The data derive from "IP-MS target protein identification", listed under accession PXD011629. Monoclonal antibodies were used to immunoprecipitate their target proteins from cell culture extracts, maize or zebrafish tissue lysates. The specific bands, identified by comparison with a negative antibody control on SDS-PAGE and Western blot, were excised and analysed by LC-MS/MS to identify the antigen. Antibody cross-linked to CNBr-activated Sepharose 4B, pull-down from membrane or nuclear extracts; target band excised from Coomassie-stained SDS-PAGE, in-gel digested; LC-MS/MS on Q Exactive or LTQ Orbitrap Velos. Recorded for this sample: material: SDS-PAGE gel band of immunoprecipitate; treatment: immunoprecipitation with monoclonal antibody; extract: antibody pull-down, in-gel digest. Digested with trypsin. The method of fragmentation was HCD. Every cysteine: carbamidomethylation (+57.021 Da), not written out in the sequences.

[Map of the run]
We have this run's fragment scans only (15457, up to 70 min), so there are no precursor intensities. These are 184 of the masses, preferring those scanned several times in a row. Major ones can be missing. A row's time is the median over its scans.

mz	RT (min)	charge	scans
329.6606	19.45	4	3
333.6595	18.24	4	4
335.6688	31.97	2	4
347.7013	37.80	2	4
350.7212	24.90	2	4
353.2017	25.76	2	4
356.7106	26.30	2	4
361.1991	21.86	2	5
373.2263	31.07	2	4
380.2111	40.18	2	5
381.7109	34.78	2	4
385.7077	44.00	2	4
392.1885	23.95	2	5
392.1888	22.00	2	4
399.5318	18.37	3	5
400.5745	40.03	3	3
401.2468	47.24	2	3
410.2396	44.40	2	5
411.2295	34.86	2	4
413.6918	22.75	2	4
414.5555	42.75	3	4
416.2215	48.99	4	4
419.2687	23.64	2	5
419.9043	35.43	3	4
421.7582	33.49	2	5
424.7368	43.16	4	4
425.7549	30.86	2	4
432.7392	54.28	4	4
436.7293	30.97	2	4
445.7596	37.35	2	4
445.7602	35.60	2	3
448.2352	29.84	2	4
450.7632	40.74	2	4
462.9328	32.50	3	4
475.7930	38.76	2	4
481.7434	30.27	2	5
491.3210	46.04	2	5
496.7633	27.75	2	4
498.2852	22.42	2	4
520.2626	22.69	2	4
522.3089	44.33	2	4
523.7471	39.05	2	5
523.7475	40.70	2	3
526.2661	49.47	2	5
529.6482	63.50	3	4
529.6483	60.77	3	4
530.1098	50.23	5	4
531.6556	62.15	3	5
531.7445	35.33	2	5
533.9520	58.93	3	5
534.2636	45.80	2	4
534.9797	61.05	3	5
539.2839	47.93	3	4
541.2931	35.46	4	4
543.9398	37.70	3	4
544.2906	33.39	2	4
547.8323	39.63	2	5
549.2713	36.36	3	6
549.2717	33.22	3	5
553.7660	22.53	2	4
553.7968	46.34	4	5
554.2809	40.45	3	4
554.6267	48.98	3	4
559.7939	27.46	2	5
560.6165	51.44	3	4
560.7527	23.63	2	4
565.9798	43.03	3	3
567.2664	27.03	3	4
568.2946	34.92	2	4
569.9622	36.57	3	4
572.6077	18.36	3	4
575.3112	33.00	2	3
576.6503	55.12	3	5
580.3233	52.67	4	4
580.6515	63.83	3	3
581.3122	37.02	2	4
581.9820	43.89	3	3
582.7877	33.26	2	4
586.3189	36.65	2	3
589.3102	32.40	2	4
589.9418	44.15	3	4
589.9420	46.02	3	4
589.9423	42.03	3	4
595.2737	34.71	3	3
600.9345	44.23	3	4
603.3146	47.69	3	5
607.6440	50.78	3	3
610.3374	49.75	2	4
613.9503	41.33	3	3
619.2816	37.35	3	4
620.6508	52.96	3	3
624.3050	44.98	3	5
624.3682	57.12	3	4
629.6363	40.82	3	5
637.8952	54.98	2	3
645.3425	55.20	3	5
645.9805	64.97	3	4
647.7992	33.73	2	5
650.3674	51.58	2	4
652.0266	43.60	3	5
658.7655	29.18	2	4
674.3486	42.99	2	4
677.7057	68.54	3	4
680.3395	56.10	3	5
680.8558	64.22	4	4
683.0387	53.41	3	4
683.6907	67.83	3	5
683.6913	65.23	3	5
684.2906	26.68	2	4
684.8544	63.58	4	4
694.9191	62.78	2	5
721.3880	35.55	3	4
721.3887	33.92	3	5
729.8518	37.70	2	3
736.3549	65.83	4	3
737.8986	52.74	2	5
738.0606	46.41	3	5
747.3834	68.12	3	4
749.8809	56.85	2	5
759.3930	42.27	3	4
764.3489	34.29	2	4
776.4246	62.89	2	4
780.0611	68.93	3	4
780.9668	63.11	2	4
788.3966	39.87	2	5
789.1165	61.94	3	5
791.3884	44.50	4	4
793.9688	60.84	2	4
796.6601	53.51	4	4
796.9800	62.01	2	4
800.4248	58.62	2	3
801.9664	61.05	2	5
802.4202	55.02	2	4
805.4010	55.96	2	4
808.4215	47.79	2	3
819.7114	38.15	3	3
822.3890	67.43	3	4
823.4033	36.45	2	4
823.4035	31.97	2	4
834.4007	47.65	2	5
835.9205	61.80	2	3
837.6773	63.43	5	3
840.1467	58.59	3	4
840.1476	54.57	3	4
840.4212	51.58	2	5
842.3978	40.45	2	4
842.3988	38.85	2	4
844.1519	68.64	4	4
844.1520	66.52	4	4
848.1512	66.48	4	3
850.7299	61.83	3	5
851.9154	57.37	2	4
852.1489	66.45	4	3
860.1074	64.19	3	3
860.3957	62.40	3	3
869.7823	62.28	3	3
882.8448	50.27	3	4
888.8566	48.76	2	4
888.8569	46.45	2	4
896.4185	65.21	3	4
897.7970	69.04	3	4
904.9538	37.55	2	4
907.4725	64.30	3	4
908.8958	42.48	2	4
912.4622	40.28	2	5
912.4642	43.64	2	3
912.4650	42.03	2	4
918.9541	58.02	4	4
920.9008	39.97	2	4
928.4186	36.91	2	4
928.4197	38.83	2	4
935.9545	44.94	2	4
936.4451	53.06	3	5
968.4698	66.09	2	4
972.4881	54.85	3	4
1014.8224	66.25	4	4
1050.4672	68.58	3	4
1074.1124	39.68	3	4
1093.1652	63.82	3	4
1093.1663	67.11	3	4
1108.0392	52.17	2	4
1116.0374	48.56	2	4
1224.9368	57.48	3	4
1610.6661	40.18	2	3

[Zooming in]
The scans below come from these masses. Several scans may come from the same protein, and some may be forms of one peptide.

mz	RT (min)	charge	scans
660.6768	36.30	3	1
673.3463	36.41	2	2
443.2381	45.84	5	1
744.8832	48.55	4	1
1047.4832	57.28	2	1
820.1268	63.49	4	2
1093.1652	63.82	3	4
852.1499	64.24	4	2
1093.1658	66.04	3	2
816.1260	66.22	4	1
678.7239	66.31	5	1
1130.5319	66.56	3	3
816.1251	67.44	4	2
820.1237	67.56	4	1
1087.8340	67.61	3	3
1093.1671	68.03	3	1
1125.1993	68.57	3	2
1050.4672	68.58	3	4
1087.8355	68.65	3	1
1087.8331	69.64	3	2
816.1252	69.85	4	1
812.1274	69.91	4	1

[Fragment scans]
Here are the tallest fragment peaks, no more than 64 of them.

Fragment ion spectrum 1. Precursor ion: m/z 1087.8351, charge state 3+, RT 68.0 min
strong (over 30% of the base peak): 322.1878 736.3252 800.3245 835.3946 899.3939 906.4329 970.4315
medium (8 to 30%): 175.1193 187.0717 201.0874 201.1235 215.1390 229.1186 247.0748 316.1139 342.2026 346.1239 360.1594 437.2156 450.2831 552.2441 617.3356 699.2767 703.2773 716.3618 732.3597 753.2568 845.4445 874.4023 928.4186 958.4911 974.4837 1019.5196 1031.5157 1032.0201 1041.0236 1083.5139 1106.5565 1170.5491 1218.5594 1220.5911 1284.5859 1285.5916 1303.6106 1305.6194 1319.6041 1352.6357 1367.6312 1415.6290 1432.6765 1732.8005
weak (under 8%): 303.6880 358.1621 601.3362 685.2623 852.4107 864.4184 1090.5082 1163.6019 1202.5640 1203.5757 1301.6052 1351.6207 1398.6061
Fragment ions:
y1: 175.1193
y2: 322.1878
y3: 437.2156
y4: 552.2441
y5: 699.2767
y6: 800.3245
y7: 899.3939
y8: 970.4315
y9: 1083.5139
y10: 1170.5491
y11: 1284.5859
y12: 1415.6290
b5: 617.3356
b6: 732.3597
b7: 845.4445
b8: 974.4837
b10: 1218.5594
b11: 1319.6041
b12: 1432.6765
b15^2: 874.4023
y6-64: 736.3252
y7-64: 835.3946
y8-64: 906.4329
y9-64: 1019.5196
y11-64: 1220.5911
y12-17: 1398.6061
b11-18: 1301.6052
int(DA): 187.0717
int(AE): 201.0874
int(SL): 201.1235
int(TI): 215.1390
int(DL): 229.1186
int(DAE): 316.1139
int(DLI): 342.2026
int(DET): 346.1239
int(DLE): 358.1621
int(EVM): 360.1594
y11 iso1: 1285.5916
Best match: KM(ox)DLIDLEDETIDAEVMNSLAVTM(ox)DDFR [almost certain]

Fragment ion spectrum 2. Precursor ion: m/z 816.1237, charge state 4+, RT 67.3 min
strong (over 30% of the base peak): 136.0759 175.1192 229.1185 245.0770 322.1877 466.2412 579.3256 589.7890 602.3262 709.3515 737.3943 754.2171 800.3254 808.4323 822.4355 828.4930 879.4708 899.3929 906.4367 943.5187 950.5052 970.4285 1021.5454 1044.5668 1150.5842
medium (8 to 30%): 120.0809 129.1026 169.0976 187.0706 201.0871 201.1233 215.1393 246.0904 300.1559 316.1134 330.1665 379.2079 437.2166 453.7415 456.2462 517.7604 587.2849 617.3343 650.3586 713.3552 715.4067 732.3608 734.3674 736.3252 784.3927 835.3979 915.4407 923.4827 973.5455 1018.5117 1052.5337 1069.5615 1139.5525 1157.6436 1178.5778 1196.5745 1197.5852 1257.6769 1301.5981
The same neutral mass as scan 1, in a different charge state. Recurring here: scan 1's b5, b6, y1, y2, y3, y6, y7 and y8.
Fragment ions:
y1: 175.1192
y2: 322.1877
y3: 437.2166
y6: 800.3254
y7: 899.3929
y8: 970.4285
b5: 617.3343
b6: 732.3608
y6-64: 736.3252
y7-64: 835.3979
y8-64: 906.4367
b11-18: 1301.5981
immonium F: 120.0809
Best match: KM(ox)DLIDLEDETIDAEVMNSLAVTM(ox)DDFR [highly likely]

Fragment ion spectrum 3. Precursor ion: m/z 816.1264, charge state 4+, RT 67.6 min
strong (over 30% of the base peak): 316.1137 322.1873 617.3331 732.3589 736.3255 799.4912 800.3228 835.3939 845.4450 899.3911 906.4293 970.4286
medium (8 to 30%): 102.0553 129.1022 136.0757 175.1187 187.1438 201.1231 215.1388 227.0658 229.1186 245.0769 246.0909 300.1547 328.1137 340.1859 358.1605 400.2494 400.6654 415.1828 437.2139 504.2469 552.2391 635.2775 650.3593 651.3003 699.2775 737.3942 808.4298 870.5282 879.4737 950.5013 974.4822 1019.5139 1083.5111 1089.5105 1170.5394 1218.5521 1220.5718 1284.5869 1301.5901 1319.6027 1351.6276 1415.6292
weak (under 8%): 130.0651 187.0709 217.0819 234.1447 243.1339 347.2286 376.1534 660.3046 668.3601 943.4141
Same neutral mass as scan 1, in a different charge state and at about the same time. Recurring here: that scan's y5, y6, y7, y8, y9, y10, y11 and y12.
Fragment ions:
y1: 175.1187
y2: 322.1873
y3: 437.2139
y4: 552.2391
y5: 699.2775
y6: 800.3228
y6^2: 400.6654
y7: 899.3911
y8: 970.4286
y9: 1083.5111
y10: 1170.5394
y11: 1284.5869
y12: 1415.6292
b4: 504.2469
b5: 617.3331
b6: 732.3589
b7: 845.4450
b8: 974.4822
b9: 1089.5105
b10: 1218.5521
b11: 1319.6027
b11^2: 660.3046
y5-64: 635.2775
y6-64: 736.3255
y7-64: 835.3939
y8-64: 906.4293
y9-64: 1019.5139
y12-64: 1351.6276
b6-64: 668.3601
b11-18: 1301.5901
b11-18^2: 651.3003
int(DA): 187.0709
int(TI-28): 187.1438
int(SL): 201.1231
int(TI): 215.1388
int(ED-28): 217.0819
int(ED-18): 227.0658
int(DL): 229.1186
int(LE): 243.1339
int(ED): 245.0769
int(MN): 246.0909
int(IDA): 300.1547
int(DAE): 316.1137
int(DLE): 358.1605
int(M(ox)DL): 376.1534
int(DAEV): 415.1828
immonium E: 102.0553
Best match: KM(ox)DLIDLEDETIDAEVMNSLAVTM(ox)DDFR [almost certain]

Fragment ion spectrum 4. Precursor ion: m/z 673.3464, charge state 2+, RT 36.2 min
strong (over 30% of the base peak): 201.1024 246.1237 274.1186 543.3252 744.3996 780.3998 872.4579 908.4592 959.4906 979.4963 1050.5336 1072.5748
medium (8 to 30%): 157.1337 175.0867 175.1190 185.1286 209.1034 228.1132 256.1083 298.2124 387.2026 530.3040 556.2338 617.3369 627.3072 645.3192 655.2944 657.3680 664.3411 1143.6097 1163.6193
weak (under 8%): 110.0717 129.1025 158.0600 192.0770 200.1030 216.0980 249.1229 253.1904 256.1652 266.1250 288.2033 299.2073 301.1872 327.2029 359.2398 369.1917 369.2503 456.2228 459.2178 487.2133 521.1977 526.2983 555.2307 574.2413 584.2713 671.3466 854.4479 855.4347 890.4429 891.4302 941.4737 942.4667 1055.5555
Fragment ions:
y1: 175.1190
y2: 288.2033
y3: 359.2398
y5: 543.3252
y6: 657.3680
y7: 744.3996
y8: 872.4579
y9: 959.4906
y10: 1072.5748
y11: 1143.6097
b2: 274.1186
b3: 387.2026
y5-17: 526.2983
y8-18: 854.4479
y8-17: 855.4347
y9-18: 941.4737
y9-17: 942.4667
y10-17: 1055.5555
b2-18: 256.1083
b3-18: 369.1917
b4-18: 456.2228
a1: 175.0867
a2: 246.1237
prec-18^2: 664.3411
int(AL-28): 157.1337
int(AL): 185.1286
int(SQ): 216.0980
Best match: W(ox)ALSQSNPSALR [highly likely]

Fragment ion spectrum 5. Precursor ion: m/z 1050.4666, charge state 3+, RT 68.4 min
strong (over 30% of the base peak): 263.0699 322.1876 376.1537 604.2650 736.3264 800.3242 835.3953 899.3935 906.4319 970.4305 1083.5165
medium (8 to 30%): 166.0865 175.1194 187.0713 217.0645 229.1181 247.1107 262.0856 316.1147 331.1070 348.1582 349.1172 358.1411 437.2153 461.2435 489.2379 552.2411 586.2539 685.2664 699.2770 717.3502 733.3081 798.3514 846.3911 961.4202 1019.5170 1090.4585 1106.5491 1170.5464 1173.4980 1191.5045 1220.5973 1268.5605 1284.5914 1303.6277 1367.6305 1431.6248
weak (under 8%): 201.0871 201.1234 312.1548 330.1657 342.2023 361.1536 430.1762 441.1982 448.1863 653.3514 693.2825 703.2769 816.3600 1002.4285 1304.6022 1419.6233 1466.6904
Compared with scan 2, the neutral mass is about 112.09 Da lighter. Recurring here: that scan's y1, y2 and y3.
Fragment ions:
y1: 175.1194
y2: 322.1876
y3: 437.2153
y4: 552.2411
y12: 1431.6248
b2: 263.0699
b3: 376.1537
b4: 489.2379
b5: 604.2650
b6: 717.3502
b7: 846.3911
b8: 961.4202
b9: 1090.4585
b10: 1191.5045
b11: 1304.6022
b12: 1419.6233
b3-64: 312.1548
b3-18: 358.1411
b5-18: 586.2539
b6-64: 653.3514
b10-18: 1173.4980
a3: 348.1582
a4: 461.2435
int(DAE): 316.1147
int(TID): 330.1657
int(DLI): 342.2023
Best match: M(ox)DLIDLEDETIDAEVM(diox)NSLAVTMDDFR [more likely than not]; alternatively M(ox)DLIDLEDETIDAEVMNSLAVTM(diox)DDFR [less likely]
The peaks do not settle the modification site.

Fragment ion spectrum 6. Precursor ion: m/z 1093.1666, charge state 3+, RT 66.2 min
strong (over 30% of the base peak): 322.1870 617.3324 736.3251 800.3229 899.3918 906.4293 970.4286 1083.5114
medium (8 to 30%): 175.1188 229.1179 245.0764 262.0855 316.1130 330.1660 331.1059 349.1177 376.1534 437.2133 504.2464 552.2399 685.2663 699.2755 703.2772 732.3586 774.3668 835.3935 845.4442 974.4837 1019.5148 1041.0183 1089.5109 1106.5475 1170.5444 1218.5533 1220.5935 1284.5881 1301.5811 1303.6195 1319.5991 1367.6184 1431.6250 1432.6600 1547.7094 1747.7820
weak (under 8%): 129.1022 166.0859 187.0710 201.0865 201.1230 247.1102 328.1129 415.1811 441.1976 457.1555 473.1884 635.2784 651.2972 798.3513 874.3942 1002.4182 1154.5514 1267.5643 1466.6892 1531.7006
Against scan 1, the neutral mass is about 15.99 Da heavier. Recurring here: that scan's b8, b10, b11, b15^2, y1, y2, y3 and y4. Shifted by that mass: scan 1's y12 to 1431.6250.
Fragment ions:
y1: 175.1188
y2: 322.1870
y3: 437.2133
y4: 552.2399
y10: 1154.5514
y12: 1431.6250
b4: 504.2464
b5: 617.3324
b6: 732.3586
b7: 845.4442
b8: 974.4837
b9: 1089.5109
b10: 1218.5533
b11: 1319.5991
b13: 1547.7094
b13^2: 774.3668
b15: 1747.7820
b15^2: 874.3942
b11-18: 1301.5811
b11-18^2: 651.2972
int(DAE): 316.1130
int(TID): 330.1660
int(M(ox)DL): 376.1534
int(DAEV): 415.1811
int(DLED): 473.1884
Best match: KM(ox)DLIDLEDETIDAEVM(diox)NSLAVTMDDFR [highly likely]

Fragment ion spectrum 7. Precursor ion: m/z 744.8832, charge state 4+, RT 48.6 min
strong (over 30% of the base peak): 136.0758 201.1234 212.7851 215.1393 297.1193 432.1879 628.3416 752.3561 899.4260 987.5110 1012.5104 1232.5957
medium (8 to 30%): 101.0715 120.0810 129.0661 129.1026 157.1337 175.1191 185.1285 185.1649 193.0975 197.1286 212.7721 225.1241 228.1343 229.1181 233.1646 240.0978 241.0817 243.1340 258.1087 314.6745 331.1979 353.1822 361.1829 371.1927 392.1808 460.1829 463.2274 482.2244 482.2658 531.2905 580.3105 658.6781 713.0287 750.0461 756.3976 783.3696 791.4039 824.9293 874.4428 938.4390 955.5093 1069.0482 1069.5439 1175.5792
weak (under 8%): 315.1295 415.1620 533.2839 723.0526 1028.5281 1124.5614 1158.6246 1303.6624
Fragment ions:
y3: 331.1979
y7: 783.3696
y13^2: 756.3976
y14^2: 824.9293
y17^2: 987.5110
y17^3: 658.6781
y18^2: 1069.0482
y18^3: 713.0287
y22^2: 1303.6624
b2: 243.1340
b3: 371.1927
y1-18: 129.1026
y17-64^2: 955.5093
y19-17^2: 1124.5614
b2-18: 225.1241
b3-18: 353.1822
b4-18: 482.2244
a2: 215.1393
int(PVEH): 463.2274
immonium Q: 101.0715
immonium F: 120.0810
immonium Y: 136.0758
y18^2 iso1: 1069.5439
Best match: ELQELVQYPVEHPDKFLKFGM(ox)TPSK [highly likely]
Probably mixed in: DLYANTVLSGGTTM(ox)YPGIADR, 3+, precursor 744.36. Ions: y1 175.1191, b2 229.1181, y3 361.1829, b3 392.1808, y5 531.2905, y6 628.3416, y7 791.4039, y8 938.4390

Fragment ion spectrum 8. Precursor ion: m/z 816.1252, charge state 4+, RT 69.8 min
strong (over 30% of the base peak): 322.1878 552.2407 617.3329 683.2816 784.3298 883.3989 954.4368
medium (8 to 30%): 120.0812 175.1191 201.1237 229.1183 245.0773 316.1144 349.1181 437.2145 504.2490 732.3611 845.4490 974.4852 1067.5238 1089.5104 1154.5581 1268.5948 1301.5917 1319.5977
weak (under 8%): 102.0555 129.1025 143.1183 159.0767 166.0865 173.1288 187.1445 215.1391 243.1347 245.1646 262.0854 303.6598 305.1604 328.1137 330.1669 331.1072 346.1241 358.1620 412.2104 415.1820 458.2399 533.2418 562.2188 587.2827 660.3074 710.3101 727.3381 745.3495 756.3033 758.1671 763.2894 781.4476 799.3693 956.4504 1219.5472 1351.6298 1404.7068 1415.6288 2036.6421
The same precursor as scan 3, but 2 min later. A modification may sit on another residue here, which would move the fragments between the two sites. The peaks in common include scan 3's b9, b11, b11^2, y1, y2, y3, y4 and y12.
Fragment ions:
y1: 175.1191
y2: 322.1878
y3: 437.2145
y4: 552.2407
y5: 683.2816
y6: 784.3298
y7: 883.3989
y8: 954.4368
y9: 1067.5238
y10: 1154.5581
y11: 1268.5948
y12: 1415.6288
b4: 504.2490
b5: 617.3329
b6: 732.3611
b7: 845.4490
b8: 974.4852
b9: 1089.5104
b11: 1319.5977
b11^2: 660.3074
y2-17: 305.1604
y12-64: 1351.6298
b7-64: 781.4476
b11-18: 1301.5917
int(SL-28): 173.1288
int(TI-28): 187.1445
int(SL): 201.1237
int(TI): 215.1391
int(DL): 229.1183
int(LE): 243.1347
int(ED): 245.0773
int(M(ox)N): 262.0854
int(DAE): 316.1144
int(DET-18): 328.1137
int(TID): 330.1669
int(M(ox)NS-18): 331.1072
int(DET): 346.1241
int(M(ox)NS): 349.1181
int(DLE): 358.1620
int(DAEV): 415.1820
immonium E: 102.0555
immonium F: 120.0812
Best match: KM(ox)DLIDLEDETIDAEVM(ox)NSLAVTMDDFR [almost certain]

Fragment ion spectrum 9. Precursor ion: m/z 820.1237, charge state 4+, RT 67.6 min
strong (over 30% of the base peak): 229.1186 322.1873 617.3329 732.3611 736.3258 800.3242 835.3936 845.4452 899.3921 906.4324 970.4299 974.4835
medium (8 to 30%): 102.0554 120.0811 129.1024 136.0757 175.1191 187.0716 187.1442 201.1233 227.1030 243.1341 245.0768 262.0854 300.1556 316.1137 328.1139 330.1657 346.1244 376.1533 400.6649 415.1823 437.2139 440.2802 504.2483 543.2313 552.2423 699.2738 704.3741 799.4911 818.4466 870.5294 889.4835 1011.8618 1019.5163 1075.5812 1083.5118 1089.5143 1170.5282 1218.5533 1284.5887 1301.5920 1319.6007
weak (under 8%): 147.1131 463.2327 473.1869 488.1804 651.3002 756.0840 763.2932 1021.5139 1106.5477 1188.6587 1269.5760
Fragment ions:
y1: 175.1191
y2: 322.1873
y3: 437.2139
y4: 552.2423
b4: 504.2483
b5: 617.3329
b6: 732.3611
b7: 845.4452
b8: 974.4835
b9: 1089.5143
b10: 1218.5533
b11: 1319.6007
b11-18: 1301.5920
b11-18^2: 651.3002
int(IDA): 300.1556
int(DAE): 316.1137
int(DET-18): 328.1139
int(TID): 330.1657
int(DET): 346.1244
int(M(ox)DL): 376.1533
int(DAEV): 415.1823
int(DLED): 473.1869
immonium E: 102.0554
immonium F: 120.0811
Best match: KM(ox)DLIDLEDETIDAEVMNSLAVTM(diox)DDFR [less likely]; alternatively KM(ox)DLIDLEDETIDAEVM(diox)NSLAVTMDDFR [less likely]
The peaks do not settle the modification site.

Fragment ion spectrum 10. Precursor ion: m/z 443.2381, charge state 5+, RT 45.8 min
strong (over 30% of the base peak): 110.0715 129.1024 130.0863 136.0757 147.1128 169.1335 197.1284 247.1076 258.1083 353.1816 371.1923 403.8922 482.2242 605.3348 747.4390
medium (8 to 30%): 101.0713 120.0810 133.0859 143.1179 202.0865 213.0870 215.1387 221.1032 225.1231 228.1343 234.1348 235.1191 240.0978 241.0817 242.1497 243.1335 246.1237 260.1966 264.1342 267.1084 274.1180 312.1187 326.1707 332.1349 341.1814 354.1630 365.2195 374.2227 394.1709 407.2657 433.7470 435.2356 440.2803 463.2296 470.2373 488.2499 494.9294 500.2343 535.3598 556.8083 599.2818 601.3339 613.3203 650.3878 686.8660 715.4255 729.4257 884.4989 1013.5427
Compared with scan 7, the neutral mass is about 764.35 Da lighter. Shared peaks include that scan's b2 and b3. Shifted by that mass, divided by the ion's charge: that scan's y13^2 to 374.2227 (y6^2 here), y17^2 to 605.3348 (y10^2 here), y17^3 to 403.8922 (y10^3 here), y18^2 to 686.8660 (y11^2 here).
Fragment ions:
y1: 147.1128
y2: 260.1966
y3: 407.2657
y4: 535.3598
y5: 650.3878
y6: 747.4390
y6^2: 374.2227
y7: 884.4989
y8: 1013.5427
y9^2: 556.8083
y10^2: 605.3348
y10^3: 403.8922
y11^2: 686.8660
b2: 243.1335
b3: 371.1923
b4: 500.2343
b5: 613.3203
y1-18: 129.1024
y1-17: 130.0863
y6-18: 729.4257
y6-18^2: 365.2195
y7-18^2: 433.7470
b2-18: 225.1231
b3-18: 353.1816
b3-17: 354.1630
b4-18: 482.2242
a2: 215.1387
int(PV-28): 169.1335
int(PV): 197.1284
int(PD): 213.0870
int(VQ): 228.1343
int(HP): 235.1191
int(QE-18): 240.0978
int(LQ): 242.1497
int(QE): 258.1083
int(EH): 267.1084
int(PVE): 326.1707
int(PDK): 341.1814
int(PVEH): 463.2296
int(VQYP): 488.2499
int(PDKFL): 601.3339
immonium Q: 101.0713
immonium H: 110.0715
immonium F: 120.0810
immonium Y: 136.0757
Best match: ELQELVQYPVEHPDKFLK [almost certain]

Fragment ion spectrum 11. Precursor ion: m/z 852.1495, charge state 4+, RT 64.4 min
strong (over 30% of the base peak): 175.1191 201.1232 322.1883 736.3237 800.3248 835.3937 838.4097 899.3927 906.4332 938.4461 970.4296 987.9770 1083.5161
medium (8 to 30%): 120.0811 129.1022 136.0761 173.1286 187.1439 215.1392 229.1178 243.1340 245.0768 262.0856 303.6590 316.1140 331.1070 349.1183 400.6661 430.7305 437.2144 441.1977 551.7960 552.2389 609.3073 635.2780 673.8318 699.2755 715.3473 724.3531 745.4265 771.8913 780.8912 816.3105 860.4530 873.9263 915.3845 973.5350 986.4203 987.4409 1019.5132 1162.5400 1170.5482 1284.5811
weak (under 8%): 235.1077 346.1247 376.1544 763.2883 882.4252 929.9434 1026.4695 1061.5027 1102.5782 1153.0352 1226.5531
Compared with scan 6, this peptide measures about 128.09 Da heavier. Recurring here: that scan's y1, y2, y3 and y4. Shifted by that mass, divided by the ion's charge: scan 6's b5 to 745.4265 (b6 here), b6 to 860.4530 (b7 here), b7 to 973.5350 (b8 here), b8 to 1102.5782 (b9 here), b13^2 to 838.4097 (b14^2 here).
Fragment ions:
y1: 175.1191
y2: 322.1883
y3: 437.2144
y4: 552.2389
y6: 816.3105
y7: 915.3845
y8: 986.4203
b2^2: 129.1022
b6: 745.4265
b7: 860.4530
b7^2: 430.7305
b8: 973.5350
b9: 1102.5782
b9^2: 551.7960
b10^2: 609.3073
b11^2: 673.8318
b12^2: 724.3531
b13^2: 780.8912
b14^2: 838.4097
b15^2: 873.9263
b16^2: 938.4461
b17^2: 987.9770
b12-18^2: 715.3473
b13-18^2: 771.8913
b16-17^2: 929.9434
int(DAE): 316.1140
int(DET): 346.1247
int(M(ox)DL): 376.1544
immonium F: 120.0811
Best match: KKM(ox)DLIDLEDETIDAEVMNSLAVTM(diox)DDFR [highly likely]

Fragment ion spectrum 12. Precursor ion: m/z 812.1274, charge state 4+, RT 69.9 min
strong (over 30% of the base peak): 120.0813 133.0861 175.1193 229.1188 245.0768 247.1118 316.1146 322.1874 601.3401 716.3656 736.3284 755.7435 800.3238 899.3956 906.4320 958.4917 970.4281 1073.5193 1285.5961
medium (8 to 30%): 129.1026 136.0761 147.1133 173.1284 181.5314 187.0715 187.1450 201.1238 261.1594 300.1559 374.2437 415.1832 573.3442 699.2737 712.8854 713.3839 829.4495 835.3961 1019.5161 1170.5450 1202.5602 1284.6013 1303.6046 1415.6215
Compared with scan 2, this peptide measures about 15.99 Da lighter. Shared peaks include that scan's y1, y2, y6, y7 and y8. Shifted by that mass: that scan's b5 to 601.3401, b6 to 716.3656.
Fragment ions:
y1: 175.1193
y2: 322.1874
y5: 699.2737
y6: 800.3238
y7: 899.3956
y8: 970.4281
y10: 1170.5450
y12: 1415.6215
b5: 601.3401
b6: 716.3656
b7: 829.4495
b8: 958.4917
b9: 1073.5193
b10: 1202.5602
b11: 1303.6046
y6-64: 736.3284
y7-64: 835.3961
y8-64: 906.4320
y9-64: 1019.5161
b11-18: 1285.5961
a5: 573.3442
int(SL-28): 173.1284
int(DA): 187.0715
int(SL): 201.1238
int(DL): 229.1188
int(ED): 245.0768
int(IDA): 300.1559
int(DAE): 316.1146
int(DAEV): 415.1832
immonium F: 120.0813
Best match: KMDLIDLEDETIDAEVMNSLAVTM(ox)DDFR [almost certain]

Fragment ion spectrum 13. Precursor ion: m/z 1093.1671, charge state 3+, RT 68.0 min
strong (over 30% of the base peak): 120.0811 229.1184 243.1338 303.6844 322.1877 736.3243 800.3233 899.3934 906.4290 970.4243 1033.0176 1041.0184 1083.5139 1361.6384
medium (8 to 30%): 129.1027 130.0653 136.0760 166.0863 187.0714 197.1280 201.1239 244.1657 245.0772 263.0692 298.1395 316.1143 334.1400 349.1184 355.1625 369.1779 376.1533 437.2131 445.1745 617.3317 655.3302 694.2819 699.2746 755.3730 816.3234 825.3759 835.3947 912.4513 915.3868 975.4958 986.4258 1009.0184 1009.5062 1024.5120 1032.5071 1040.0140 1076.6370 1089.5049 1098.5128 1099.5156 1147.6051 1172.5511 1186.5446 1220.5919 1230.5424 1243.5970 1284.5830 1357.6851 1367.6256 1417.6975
Fragment ions:
y2: 322.1877
y3: 437.2131
y6: 816.3234
y7: 915.3868
y8: 986.4258
y9: 1099.5156
y10: 1186.5446
b5: 617.3317
b9: 1089.5049
immonium F: 120.0811
Best match: KM(ox)DLIDLEDETIDAEVMNSLAVTM(diox)DDFR [less likely]

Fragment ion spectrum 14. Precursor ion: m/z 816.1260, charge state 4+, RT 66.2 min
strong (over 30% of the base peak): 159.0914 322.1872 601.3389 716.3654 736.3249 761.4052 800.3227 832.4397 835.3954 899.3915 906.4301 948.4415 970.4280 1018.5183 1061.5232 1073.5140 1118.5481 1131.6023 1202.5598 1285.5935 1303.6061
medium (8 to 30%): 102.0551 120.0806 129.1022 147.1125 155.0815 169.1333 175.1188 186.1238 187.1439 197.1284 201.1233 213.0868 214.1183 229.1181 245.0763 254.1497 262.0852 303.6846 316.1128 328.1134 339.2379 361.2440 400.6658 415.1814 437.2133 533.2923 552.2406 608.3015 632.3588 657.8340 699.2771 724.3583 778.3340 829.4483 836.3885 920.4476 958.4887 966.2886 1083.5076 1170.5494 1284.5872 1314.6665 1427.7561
The same precursor as scan 3. A modification may sit on another residue here, which would move the fragments between the two sites. Shared peaks include scan 3's y5, y6, y6^2, y7, y8, y9, y10 and y11.
Fragment ions:
y1: 175.1188
y2: 322.1872
y3: 437.2133
y4: 552.2406
y5: 699.2771
y6: 800.3227
y6^2: 400.6658
y7: 899.3915
y8: 970.4280
y9: 1083.5076
y10: 1170.5494
y11: 1284.5872
b5: 601.3389
b6: 716.3654
b7: 829.4483
b8: 958.4887
b9: 1073.5140
b10: 1202.5598
b11: 1303.6061
y6-64: 736.3249
y7-64: 835.3954
y8-64: 906.4301
b11-18: 1285.5935
int(DAE): 316.1128
int(DAEV): 415.1814
immonium E: 102.0551
immonium F: 120.0806
Best match: KMDLIDLEDETIDAEVM(ox)NSLAVTM(ox)DDFR [almost certain]

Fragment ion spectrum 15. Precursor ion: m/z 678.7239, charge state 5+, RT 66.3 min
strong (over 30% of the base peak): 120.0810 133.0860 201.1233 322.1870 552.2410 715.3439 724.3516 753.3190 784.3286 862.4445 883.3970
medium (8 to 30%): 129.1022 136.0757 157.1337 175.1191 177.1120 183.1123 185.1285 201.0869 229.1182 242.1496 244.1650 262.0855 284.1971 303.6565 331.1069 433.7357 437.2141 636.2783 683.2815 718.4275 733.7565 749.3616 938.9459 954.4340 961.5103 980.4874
Compared with scan 11, the neutral mass is about 15.99 Da lighter. The peaks in common include that scan's b2^2, b12^2, y1, y2, y3 and y4.
Fragment ions:
y1: 175.1191
y2: 322.1870
y3: 437.2141
y4: 552.2410
y5: 683.2815
y6: 784.3286
y7: 883.3970
y8: 954.4340
b2^2: 129.1022
b12^2: 724.3516
b12-18^2: 715.3439
int(LA-28): 157.1337
int(SL-18): 183.1123
int(LA): 185.1285
int(AE): 201.0869
int(SL): 201.1233
int(DL): 229.1182
int(M(ox)N): 262.0855
int(LAV): 284.1971
immonium F: 120.0810
Best match: KKM(ox)DLIDLEDETIDAEVM(ox)NSLAVTMDDFR [highly likely]

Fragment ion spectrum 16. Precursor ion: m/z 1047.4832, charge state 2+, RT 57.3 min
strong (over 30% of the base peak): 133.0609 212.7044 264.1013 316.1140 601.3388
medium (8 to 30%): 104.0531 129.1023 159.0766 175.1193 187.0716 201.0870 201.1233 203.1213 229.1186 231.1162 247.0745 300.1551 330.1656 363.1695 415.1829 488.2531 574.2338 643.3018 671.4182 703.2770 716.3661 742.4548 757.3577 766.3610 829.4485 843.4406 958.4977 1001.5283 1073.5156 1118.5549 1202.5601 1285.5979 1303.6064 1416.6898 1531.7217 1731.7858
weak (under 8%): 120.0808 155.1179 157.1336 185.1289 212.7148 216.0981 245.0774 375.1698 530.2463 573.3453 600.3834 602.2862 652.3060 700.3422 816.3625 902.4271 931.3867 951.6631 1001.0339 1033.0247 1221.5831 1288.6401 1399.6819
Compared with scan 12, this peptide measures about 1151.53 Da lighter. The peaks in common include scan 12's b5, b6, b7, b8, b9, b10 and b11.
Fragment ions:
y1: 133.0609
y2: 264.1013
y3: 363.1695
b3: 375.1698
b4: 488.2531
b5: 601.3388
b6: 716.3661
b7: 829.4485
b8: 958.4977
b9: 1073.5156
b10: 1202.5601
b11: 1303.6064
b11^2: 652.3060
b12: 1416.6898
b13: 1531.7217
b13^2: 766.3610
b15: 1731.7858
y2-17: 247.0745
b11-18: 1285.5979
b11-18^2: 643.3018
b12-17^2: 700.3422
b13-18^2: 757.3577
a5: 573.3453
int(DA-28): 159.0766
int(DA): 187.0716
int(AE): 201.0870
int(DL-28): 201.1233
int(VM-28): 203.1213
int(DL): 229.1186
int(VM): 231.1162
int(ED): 245.0774
int(IDA): 300.1551
int(DAE): 316.1140
int(TID): 330.1656
int(DAEV): 415.1829
immonium M: 104.0531
Best match: KMDLIDLEDETIDAEVMN [almost certain]

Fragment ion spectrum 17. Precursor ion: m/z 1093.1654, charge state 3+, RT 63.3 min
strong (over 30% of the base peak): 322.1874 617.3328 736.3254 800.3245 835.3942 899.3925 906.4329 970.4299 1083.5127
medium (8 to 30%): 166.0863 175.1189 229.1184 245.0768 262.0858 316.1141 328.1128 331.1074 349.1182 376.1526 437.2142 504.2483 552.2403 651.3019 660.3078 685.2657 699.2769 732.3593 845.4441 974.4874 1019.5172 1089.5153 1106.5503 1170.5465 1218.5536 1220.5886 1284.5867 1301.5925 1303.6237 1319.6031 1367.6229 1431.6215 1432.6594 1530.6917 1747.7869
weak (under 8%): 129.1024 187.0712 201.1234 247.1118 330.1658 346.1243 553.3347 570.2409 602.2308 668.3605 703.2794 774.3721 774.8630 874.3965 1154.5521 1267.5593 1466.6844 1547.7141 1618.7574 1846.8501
The same precursor as scan 6, but 3 min earlier. The peaks in common include scan 6's b15, b15^2, y1, y2, y3, y4, y10 and y12.
Fragment ions:
y1: 175.1189
y2: 322.1874
y3: 437.2142
y4: 552.2403
y10: 1154.5521
y12: 1431.6215
y13: 1530.6917
b4: 504.2483
b5: 617.3328
b6: 732.3593
b7: 845.4441
b8: 974.4874
b9: 1089.5153
b10: 1218.5536
b11: 1319.6031
b11^2: 660.3078
b13: 1547.7141
b14: 1618.7574
b15: 1747.7869
b15^2: 874.3965
b16: 1846.8501
b5-64: 553.3347
b6-64: 668.3605
b11-18: 1301.5925
b11-18^2: 651.3019
int(DAE): 316.1141
int(DET-18): 328.1128
int(TID): 330.1658
int(DET): 346.1243
int(M(ox)DL): 376.1526
Best match: KM(ox)DLIDLEDETIDAEVM(diox)NSLAVTMDDFR [highly likely]

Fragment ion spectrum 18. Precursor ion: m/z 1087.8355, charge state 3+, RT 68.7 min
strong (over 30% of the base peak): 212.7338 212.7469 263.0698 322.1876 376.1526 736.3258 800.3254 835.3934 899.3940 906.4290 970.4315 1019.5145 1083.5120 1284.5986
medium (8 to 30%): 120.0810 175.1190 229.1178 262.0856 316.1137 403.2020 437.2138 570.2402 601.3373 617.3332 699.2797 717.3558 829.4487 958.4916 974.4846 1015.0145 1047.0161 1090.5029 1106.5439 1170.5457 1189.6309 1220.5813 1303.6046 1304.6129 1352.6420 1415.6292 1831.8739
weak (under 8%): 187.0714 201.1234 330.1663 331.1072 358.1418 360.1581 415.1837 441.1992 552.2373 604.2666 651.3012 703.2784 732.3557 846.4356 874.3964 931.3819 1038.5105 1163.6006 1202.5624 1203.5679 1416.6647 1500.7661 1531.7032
Same precursor as scan 1. A modification may sit on another residue here, which would move the fragments between the two sites. The peaks in common include scan 1's y4, y5, y6, y7, y8, y9, y10 and y11.
Fragment ions:
y1: 175.1190
y2: 322.1876
y3: 437.2138
y4: 552.2373
y5: 699.2797
y6: 800.3254
y7: 899.3940
y8: 970.4315
y9: 1083.5120
y10: 1170.5457
y11: 1284.5986
b5: 601.3373
b7: 829.4487
b8: 958.4916
b10: 1202.5624
b11: 1303.6046
y6-64: 736.3258
y7-64: 835.3934
y7-18^2: 441.1992
y8-64: 906.4290
y9-64: 1019.5145
y10-64: 1106.5439
b3-17: 358.1418
int(DA): 187.0714
int(SL): 201.1234
int(DL): 229.1178
int(M(ox)N): 262.0856
int(M(ox)D): 263.0698
int(DAE): 316.1137
int(TID): 330.1663
int(MDL): 360.1581
int(EVM(ox)): 376.1526
int(DAEV): 415.1837
immonium F: 120.0810
b10 iso1: 1203.5679
b11 iso1: 1304.6129
Best match: KMDLIDLEDETIDAEVM(ox)NSLAVTM(ox)DDFR [almost certain]

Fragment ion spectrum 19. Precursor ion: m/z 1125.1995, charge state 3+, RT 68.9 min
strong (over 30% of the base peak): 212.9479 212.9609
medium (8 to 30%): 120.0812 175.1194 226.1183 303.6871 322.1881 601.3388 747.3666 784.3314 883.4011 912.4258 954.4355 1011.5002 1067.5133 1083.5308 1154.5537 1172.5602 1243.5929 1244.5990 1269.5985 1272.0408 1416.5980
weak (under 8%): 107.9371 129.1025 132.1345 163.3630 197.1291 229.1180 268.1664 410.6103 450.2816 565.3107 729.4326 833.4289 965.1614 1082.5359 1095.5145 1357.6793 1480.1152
Relative to scan 15, the neutral mass is about 16.01 Da lighter. The peaks in common include scan 15's b2^2, y1, y2, y6, y7 and y8.
Fragment ions:
y1: 175.1194
y2: 322.1881
y6: 784.3314
y7: 883.4011
y8: 954.4355
y9: 1067.5133
y10: 1154.5537
b2^2: 129.1025
b6: 729.4326
immonium F: 120.0812
Best match: KKMDLIDLEDETIDAEVM(ox)NSLAVTMDDFR [highly likely]; alternatively KKM(ox)DLIDLEDETIDAEVMNSLAVTMDDFR [less likely]
The peaks do not settle the modification site.

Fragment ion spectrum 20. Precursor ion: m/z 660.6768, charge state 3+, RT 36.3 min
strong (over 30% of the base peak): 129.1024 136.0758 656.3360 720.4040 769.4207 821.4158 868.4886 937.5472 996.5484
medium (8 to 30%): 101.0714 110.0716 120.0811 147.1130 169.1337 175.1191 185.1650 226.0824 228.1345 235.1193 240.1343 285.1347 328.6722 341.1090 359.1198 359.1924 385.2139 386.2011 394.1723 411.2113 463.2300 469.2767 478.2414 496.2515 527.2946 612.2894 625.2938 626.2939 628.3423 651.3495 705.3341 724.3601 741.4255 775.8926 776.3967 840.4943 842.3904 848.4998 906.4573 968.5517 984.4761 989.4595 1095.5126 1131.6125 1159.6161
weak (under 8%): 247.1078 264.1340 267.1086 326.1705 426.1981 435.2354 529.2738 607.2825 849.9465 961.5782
Fragment ions:
y1: 147.1130
y3: 359.1924
y4: 496.2515
y5: 625.2938
y6: 724.3601
y7: 821.4158
y7^2: 411.2113
y8: 984.4761
b4: 527.2946
b5: 656.3360
b5^2: 328.6722
b6: 769.4207
b6^2: 385.2139
b7: 868.4886
b8: 996.5484
b9: 1159.6161
y1-18: 129.1024
y4-18: 478.2414
y5-18: 607.2825
y9-17: 1095.5126
a5: 628.3423
a6: 741.4255
a7: 840.4943
a8: 968.5517
a9: 1131.6125
int(VQ): 228.1345
int(HP): 235.1193
int(EH): 267.1086
int(PVE): 326.1705
int(PVEH): 463.2300
immonium Q: 101.0714
immonium H: 110.0716
immonium Y: 136.0758
Best match: RELQELVQYPVEHPDK [almost certain]

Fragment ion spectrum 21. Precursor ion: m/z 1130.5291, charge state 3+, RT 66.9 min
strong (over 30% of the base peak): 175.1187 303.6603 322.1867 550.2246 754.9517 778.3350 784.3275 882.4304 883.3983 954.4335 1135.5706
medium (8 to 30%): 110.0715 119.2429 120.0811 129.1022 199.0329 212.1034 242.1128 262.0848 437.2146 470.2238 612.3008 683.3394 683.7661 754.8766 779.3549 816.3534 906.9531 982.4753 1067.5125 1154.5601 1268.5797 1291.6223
The same neutral mass as scan 15, at another charge. Shared peaks include that scan's b2^2, y1, y2, y3, y6, y7 and y8.
Fragment ions:
y1: 175.1187
y2: 322.1867
y3: 437.2146
y6: 784.3275
y7: 883.3983
y8: 954.4335
y9: 1067.5125
y10: 1154.5601
y11: 1268.5797
b2^2: 129.1022
immonium F: 120.0811
Best match: KKM(ox)DLIDLEDETIDAEVM(ox)NSLAVTMDDFR [highly likely]

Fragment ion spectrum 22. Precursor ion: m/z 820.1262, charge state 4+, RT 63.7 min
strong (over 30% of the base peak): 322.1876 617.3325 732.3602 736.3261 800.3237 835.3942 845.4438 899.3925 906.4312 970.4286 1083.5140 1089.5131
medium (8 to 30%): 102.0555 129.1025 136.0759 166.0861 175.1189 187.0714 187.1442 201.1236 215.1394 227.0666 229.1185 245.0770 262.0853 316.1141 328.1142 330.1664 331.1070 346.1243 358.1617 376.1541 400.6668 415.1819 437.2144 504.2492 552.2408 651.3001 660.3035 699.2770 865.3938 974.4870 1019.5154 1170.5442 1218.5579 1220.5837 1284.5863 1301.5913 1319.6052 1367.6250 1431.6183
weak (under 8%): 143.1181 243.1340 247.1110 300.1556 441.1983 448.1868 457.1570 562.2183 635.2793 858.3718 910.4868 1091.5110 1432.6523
Fragment ions:
y1: 175.1189
y2: 322.1876
y3: 437.2144
y4: 552.2408
y12: 1431.6183
b4: 504.2492
b5: 617.3325
b6: 732.3602
b7: 845.4438
b8: 974.4870
b9: 1089.5131
b10: 1218.5579
b11: 1319.6052
b11^2: 660.3035
b8-64: 910.4868
b11-18: 1301.5913
b11-18^2: 651.3001
b15-18^2: 865.3938
int(IDA): 300.1556
int(DAE): 316.1141
int(DET-18): 328.1142
int(TID): 330.1664
int(DET): 346.1243
int(DLE): 358.1617
int(M(ox)DL): 376.1541
int(DAEV): 415.1819
immonium E: 102.0555
Best match: KM(ox)DLIDLEDETIDAEVMNSLAVTM(diox)DDFR [less likely]; alternatively KM(ox)DLIDLEDETIDAEVM(diox)NSLAVTMDDFR [less likely]
The peaks do not settle the modification site.

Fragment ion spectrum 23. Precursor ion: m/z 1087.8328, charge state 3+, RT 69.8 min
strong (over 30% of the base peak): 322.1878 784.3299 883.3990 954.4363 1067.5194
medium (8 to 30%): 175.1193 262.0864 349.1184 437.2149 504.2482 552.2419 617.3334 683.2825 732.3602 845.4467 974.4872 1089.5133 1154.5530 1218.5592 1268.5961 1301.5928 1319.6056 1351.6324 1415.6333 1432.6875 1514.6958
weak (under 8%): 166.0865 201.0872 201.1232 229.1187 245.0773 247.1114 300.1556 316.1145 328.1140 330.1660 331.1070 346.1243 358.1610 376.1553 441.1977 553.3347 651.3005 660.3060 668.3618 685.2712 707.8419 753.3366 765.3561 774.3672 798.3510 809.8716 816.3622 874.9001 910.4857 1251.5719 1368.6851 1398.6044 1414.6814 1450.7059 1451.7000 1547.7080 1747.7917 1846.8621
The same neutral mass as scan 3, at another charge, but 2 min later. A modification may sit on another residue here, which would move the fragments between the two sites. Shared peaks include scan 3's b10, b11, b11^2, y1, y2, y3, y4 and y12.
Fragment ions:
y1: 175.1193
y2: 322.1878
y3: 437.2149
y4: 552.2419
y5: 683.2825
y6: 784.3299
y7: 883.3990
y8: 954.4363
y9: 1067.5194
y10: 1154.5530
y11: 1268.5961
y12: 1415.6333
y13: 1514.6958
b4: 504.2482
b5: 617.3334
b6: 732.3602
b7: 845.4467
b8: 974.4872
b9: 1089.5133
b10: 1218.5592
b11: 1319.6056
b11^2: 660.3060
b12: 1432.6875
b13: 1547.7080
b13^2: 774.3672
b15: 1747.7917
b16: 1846.8621
y11-17: 1251.5719
y12-64: 1351.6324
y12-17: 1398.6044
y13-64: 1450.7059
b5-64: 553.3347
b6-64: 668.3618
b8-64: 910.4857
b11-18: 1301.5928
b11-18^2: 651.3005
b12-64: 1368.6851
b12-18: 1414.6814
b12-18^2: 707.8419
b13-18^2: 765.3561
int(AE): 201.0872
int(SL): 201.1232
int(DL): 229.1187
int(ED): 245.0773
int(VM(ox)): 247.1114
int(M(ox)N): 262.0864
int(IDA): 300.1556
int(DAE): 316.1145
int(DET-18): 328.1140
int(TID): 330.1660
int(M(ox)NS-18): 331.1070
int(DET): 346.1243
int(M(ox)NS): 349.1184
int(DLE): 358.1610
int(M(ox)DL): 376.1553
y13-64 iso1: 1451.7000
Best match: KM(ox)DLIDLEDETIDAEVM(ox)NSLAVTMDDFR [almost certain]

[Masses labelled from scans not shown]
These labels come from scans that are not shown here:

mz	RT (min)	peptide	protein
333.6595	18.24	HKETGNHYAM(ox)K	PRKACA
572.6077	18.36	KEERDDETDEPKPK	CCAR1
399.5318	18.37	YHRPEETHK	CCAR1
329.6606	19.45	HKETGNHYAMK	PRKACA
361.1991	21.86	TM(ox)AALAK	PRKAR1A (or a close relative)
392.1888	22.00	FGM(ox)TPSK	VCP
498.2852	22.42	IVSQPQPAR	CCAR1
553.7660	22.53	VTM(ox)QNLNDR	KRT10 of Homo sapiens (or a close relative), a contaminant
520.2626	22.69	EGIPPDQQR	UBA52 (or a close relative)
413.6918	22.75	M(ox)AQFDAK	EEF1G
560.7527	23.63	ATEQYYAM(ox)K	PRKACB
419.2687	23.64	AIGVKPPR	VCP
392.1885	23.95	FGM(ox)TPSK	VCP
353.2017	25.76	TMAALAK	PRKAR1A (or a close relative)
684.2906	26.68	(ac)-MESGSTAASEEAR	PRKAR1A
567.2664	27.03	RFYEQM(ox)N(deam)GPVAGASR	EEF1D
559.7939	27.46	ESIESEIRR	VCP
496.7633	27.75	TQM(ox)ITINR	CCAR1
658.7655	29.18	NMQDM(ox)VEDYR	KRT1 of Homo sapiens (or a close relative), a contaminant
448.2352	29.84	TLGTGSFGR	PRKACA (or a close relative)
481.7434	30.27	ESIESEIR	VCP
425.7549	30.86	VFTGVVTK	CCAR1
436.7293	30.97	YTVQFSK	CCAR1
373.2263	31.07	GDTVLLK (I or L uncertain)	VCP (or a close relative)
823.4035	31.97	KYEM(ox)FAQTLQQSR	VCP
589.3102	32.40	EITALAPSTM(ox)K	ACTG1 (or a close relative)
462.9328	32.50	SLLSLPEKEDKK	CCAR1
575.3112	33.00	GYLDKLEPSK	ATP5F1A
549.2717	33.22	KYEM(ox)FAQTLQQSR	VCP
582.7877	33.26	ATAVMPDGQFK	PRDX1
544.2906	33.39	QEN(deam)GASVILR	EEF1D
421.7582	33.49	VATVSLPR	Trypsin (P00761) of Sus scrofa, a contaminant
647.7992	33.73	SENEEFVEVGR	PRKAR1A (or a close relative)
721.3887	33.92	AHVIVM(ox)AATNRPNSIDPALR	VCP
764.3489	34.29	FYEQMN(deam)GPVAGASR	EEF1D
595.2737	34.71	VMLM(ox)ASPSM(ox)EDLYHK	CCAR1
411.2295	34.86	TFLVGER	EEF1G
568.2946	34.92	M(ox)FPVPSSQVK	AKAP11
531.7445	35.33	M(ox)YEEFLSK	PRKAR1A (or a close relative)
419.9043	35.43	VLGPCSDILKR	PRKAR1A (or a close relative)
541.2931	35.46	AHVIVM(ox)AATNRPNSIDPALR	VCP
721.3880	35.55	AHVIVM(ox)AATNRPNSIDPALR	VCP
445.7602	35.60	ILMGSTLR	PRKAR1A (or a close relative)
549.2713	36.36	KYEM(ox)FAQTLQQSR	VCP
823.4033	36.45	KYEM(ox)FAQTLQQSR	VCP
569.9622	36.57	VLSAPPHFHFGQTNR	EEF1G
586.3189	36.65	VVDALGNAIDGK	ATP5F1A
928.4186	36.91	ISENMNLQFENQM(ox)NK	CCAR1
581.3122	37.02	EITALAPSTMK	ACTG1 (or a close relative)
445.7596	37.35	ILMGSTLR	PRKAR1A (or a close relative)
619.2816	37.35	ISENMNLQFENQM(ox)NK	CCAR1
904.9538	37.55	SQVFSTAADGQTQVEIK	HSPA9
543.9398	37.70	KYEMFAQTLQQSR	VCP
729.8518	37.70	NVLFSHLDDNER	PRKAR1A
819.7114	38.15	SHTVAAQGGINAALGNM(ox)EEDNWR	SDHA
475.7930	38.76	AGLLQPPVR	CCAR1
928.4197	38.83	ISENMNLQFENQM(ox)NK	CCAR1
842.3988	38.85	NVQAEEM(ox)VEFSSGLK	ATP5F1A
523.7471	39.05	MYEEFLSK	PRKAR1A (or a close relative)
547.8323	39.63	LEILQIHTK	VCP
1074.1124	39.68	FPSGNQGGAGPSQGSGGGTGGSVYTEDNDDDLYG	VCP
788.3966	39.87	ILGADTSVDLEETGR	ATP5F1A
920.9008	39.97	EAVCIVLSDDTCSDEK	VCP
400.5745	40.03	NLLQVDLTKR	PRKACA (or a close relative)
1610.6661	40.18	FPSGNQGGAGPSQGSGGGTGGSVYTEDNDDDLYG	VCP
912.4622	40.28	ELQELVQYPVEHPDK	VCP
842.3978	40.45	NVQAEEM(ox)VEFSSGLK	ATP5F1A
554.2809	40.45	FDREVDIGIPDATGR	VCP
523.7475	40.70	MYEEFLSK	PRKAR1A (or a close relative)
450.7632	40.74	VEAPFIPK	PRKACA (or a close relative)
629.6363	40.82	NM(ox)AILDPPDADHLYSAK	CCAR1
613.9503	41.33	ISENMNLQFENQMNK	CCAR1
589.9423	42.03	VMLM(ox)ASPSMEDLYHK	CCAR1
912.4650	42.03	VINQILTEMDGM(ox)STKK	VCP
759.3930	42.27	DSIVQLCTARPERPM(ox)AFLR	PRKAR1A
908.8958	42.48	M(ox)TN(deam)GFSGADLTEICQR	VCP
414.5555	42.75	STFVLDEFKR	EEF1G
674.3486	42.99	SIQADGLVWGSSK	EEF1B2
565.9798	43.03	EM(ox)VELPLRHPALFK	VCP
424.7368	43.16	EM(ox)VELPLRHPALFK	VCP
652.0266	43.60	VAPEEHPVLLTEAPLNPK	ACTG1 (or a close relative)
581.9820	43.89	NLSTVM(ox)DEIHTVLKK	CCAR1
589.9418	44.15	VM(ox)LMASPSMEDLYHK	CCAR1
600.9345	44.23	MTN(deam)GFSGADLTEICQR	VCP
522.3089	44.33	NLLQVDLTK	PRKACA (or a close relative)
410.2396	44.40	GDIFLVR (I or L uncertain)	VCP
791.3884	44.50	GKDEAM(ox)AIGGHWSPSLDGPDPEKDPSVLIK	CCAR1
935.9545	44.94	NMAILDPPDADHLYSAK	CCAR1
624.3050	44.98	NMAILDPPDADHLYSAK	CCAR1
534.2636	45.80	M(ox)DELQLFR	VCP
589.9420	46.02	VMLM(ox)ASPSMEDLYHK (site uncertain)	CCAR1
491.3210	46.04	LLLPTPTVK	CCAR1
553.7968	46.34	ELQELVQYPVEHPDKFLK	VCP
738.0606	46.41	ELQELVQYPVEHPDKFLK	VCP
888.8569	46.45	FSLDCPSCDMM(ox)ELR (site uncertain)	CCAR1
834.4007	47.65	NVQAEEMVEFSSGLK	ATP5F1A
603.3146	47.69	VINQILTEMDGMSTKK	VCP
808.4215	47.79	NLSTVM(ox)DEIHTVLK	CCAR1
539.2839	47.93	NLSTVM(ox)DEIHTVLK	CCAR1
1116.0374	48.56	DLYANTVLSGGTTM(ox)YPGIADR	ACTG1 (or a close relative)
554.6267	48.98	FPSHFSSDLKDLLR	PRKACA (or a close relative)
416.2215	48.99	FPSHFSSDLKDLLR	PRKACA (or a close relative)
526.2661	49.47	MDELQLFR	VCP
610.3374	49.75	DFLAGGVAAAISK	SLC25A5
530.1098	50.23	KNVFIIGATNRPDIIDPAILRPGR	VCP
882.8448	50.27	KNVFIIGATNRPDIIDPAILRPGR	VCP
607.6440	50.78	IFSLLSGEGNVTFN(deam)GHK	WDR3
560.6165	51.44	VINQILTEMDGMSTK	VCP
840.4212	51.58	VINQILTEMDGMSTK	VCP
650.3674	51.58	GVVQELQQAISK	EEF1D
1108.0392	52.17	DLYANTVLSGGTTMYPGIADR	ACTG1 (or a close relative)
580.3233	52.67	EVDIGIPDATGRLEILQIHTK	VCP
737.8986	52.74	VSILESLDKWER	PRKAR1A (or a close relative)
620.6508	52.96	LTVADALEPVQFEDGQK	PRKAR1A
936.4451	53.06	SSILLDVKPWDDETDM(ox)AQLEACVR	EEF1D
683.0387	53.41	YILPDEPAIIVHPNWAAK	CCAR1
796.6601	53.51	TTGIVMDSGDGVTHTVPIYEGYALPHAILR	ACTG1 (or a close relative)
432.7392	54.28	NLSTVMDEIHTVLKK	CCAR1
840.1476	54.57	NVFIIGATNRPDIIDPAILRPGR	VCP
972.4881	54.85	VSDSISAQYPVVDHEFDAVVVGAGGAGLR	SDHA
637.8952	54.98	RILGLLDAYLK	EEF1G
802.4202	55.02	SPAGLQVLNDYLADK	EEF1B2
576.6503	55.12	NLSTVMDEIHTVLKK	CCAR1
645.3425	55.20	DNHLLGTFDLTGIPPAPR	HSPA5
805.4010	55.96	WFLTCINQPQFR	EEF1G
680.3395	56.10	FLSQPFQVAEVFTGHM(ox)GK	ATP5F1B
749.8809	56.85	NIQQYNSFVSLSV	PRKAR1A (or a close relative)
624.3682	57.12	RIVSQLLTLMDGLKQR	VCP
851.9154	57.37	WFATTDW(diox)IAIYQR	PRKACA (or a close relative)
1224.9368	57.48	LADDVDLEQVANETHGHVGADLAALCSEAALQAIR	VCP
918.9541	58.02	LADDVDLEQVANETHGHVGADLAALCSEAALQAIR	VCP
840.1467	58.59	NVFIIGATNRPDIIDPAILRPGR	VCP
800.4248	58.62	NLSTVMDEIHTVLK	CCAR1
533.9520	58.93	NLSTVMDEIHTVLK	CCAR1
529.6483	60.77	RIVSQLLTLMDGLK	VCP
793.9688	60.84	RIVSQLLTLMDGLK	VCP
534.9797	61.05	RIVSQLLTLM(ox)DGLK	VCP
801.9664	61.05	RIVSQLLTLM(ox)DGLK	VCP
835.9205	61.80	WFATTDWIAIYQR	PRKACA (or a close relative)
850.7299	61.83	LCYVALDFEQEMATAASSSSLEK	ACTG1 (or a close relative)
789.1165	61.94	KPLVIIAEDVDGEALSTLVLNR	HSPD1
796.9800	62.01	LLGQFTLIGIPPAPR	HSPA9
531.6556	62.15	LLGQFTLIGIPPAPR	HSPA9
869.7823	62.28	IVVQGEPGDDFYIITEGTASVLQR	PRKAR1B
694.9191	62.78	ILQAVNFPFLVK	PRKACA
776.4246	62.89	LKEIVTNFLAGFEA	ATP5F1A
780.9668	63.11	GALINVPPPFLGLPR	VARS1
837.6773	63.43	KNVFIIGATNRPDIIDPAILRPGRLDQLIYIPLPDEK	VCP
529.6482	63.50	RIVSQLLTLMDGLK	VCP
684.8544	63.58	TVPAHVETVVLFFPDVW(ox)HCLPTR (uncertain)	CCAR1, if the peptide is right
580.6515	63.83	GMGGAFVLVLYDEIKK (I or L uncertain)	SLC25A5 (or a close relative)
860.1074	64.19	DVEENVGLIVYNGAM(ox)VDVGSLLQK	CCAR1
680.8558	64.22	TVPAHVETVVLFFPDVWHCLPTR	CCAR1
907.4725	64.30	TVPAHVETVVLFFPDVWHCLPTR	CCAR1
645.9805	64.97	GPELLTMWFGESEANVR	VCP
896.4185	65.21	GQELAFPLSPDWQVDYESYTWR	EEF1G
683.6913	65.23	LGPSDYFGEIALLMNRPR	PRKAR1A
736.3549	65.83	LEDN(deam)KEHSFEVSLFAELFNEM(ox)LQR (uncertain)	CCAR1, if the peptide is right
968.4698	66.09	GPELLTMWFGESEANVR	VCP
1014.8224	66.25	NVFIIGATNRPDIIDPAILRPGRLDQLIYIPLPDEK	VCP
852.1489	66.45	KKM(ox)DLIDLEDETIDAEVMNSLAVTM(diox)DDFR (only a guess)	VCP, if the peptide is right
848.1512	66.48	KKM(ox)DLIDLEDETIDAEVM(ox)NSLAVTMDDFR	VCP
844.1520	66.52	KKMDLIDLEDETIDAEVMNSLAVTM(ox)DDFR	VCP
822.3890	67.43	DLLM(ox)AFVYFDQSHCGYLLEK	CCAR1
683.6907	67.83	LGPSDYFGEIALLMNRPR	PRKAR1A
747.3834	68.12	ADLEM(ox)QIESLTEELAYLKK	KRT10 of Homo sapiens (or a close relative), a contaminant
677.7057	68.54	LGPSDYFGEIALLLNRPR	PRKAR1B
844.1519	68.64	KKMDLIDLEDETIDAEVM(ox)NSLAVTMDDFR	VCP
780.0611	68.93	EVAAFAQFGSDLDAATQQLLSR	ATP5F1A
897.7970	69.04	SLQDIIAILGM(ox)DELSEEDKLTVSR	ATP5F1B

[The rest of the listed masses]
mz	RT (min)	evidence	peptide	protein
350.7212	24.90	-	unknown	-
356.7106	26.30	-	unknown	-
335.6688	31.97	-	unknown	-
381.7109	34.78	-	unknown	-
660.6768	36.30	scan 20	RELQELVQYPVEHPDK	VCP
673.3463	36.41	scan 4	W(ox)ALSQSNPSALR	VCP
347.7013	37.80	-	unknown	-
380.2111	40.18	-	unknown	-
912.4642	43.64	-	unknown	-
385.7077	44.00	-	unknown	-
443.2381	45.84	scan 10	ELQELVQYPVEHPDKFLK	VCP
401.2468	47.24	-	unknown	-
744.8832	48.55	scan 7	ELQELVQYPVEHPDKFLKFGM(ox)TPSK	VCP
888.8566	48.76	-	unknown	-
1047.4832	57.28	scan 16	KMDLIDLEDETIDAEVMN	VCP
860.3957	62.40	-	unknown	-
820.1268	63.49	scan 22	KM(ox)DLIDLEDETIDAEVMNSLAVTM(diox)DDFR (only a guess)	VCP, if the peptide is right
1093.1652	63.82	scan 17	KM(ox)DLIDLEDETIDAEVM(diox)NSLAVTMDDFR	VCP
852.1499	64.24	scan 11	KKM(ox)DLIDLEDETIDAEVMNSLAVTM(diox)DDFR	VCP
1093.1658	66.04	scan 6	KM(ox)DLIDLEDETIDAEVM(diox)NSLAVTMDDFR	VCP
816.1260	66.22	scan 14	KMDLIDLEDETIDAEVM(ox)NSLAVTM(ox)DDFR	VCP
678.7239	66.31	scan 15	KKM(ox)DLIDLEDETIDAEVM(ox)NSLAVTMDDFR	VCP
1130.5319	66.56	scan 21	KKM(ox)DLIDLEDETIDAEVM(ox)NSLAVTMDDFR	VCP
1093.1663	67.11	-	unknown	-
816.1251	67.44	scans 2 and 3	KM(ox)DLIDLEDETIDAEVMNSLAVTM(ox)DDFR	VCP
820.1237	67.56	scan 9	KM(ox)DLIDLEDETIDAEVMNSLAVTM(diox)DDFR (only a guess)	VCP, if the peptide is right
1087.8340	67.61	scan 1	KM(ox)DLIDLEDETIDAEVMNSLAVTM(ox)DDFR	VCP
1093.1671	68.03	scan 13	KM(ox)DLIDLEDETIDAEVMNSLAVTM(diox)DDFR (only a guess)	VCP, if the peptide is right
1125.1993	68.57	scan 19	KKMDLIDLEDETIDAEVM(ox)NSLAVTMDDFR (site uncertain)	VCP
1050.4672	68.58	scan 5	M(ox)DLIDLEDETIDAEVM(diox)NSLAVTMDDFR (site uncertain)	VCP
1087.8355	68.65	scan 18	KMDLIDLEDETIDAEVM(ox)NSLAVTM(ox)DDFR	VCP
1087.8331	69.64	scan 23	KM(ox)DLIDLEDETIDAEVM(ox)NSLAVTMDDFR	VCP
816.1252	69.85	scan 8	KM(ox)DLIDLEDETIDAEVM(ox)NSLAVTMDDFR	VCP
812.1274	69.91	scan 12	KMDLIDLEDETIDAEVMNSLAVTM(ox)DDFR	VCP

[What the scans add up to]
- Scans 1, 2, 3, 4, 5, 6, 7, 8, 10, 11, 12, 14, 15, 16, 17, 18, 19, 20, 21 and 23: 8 peptides of Transitional endoplasmic reticulum ATPase (VCP, P55072, Homo sapiens). These scans cover residues 425-465 and 487-512 of its 806 residues. Scans 9, 13 and 22 may belong here too.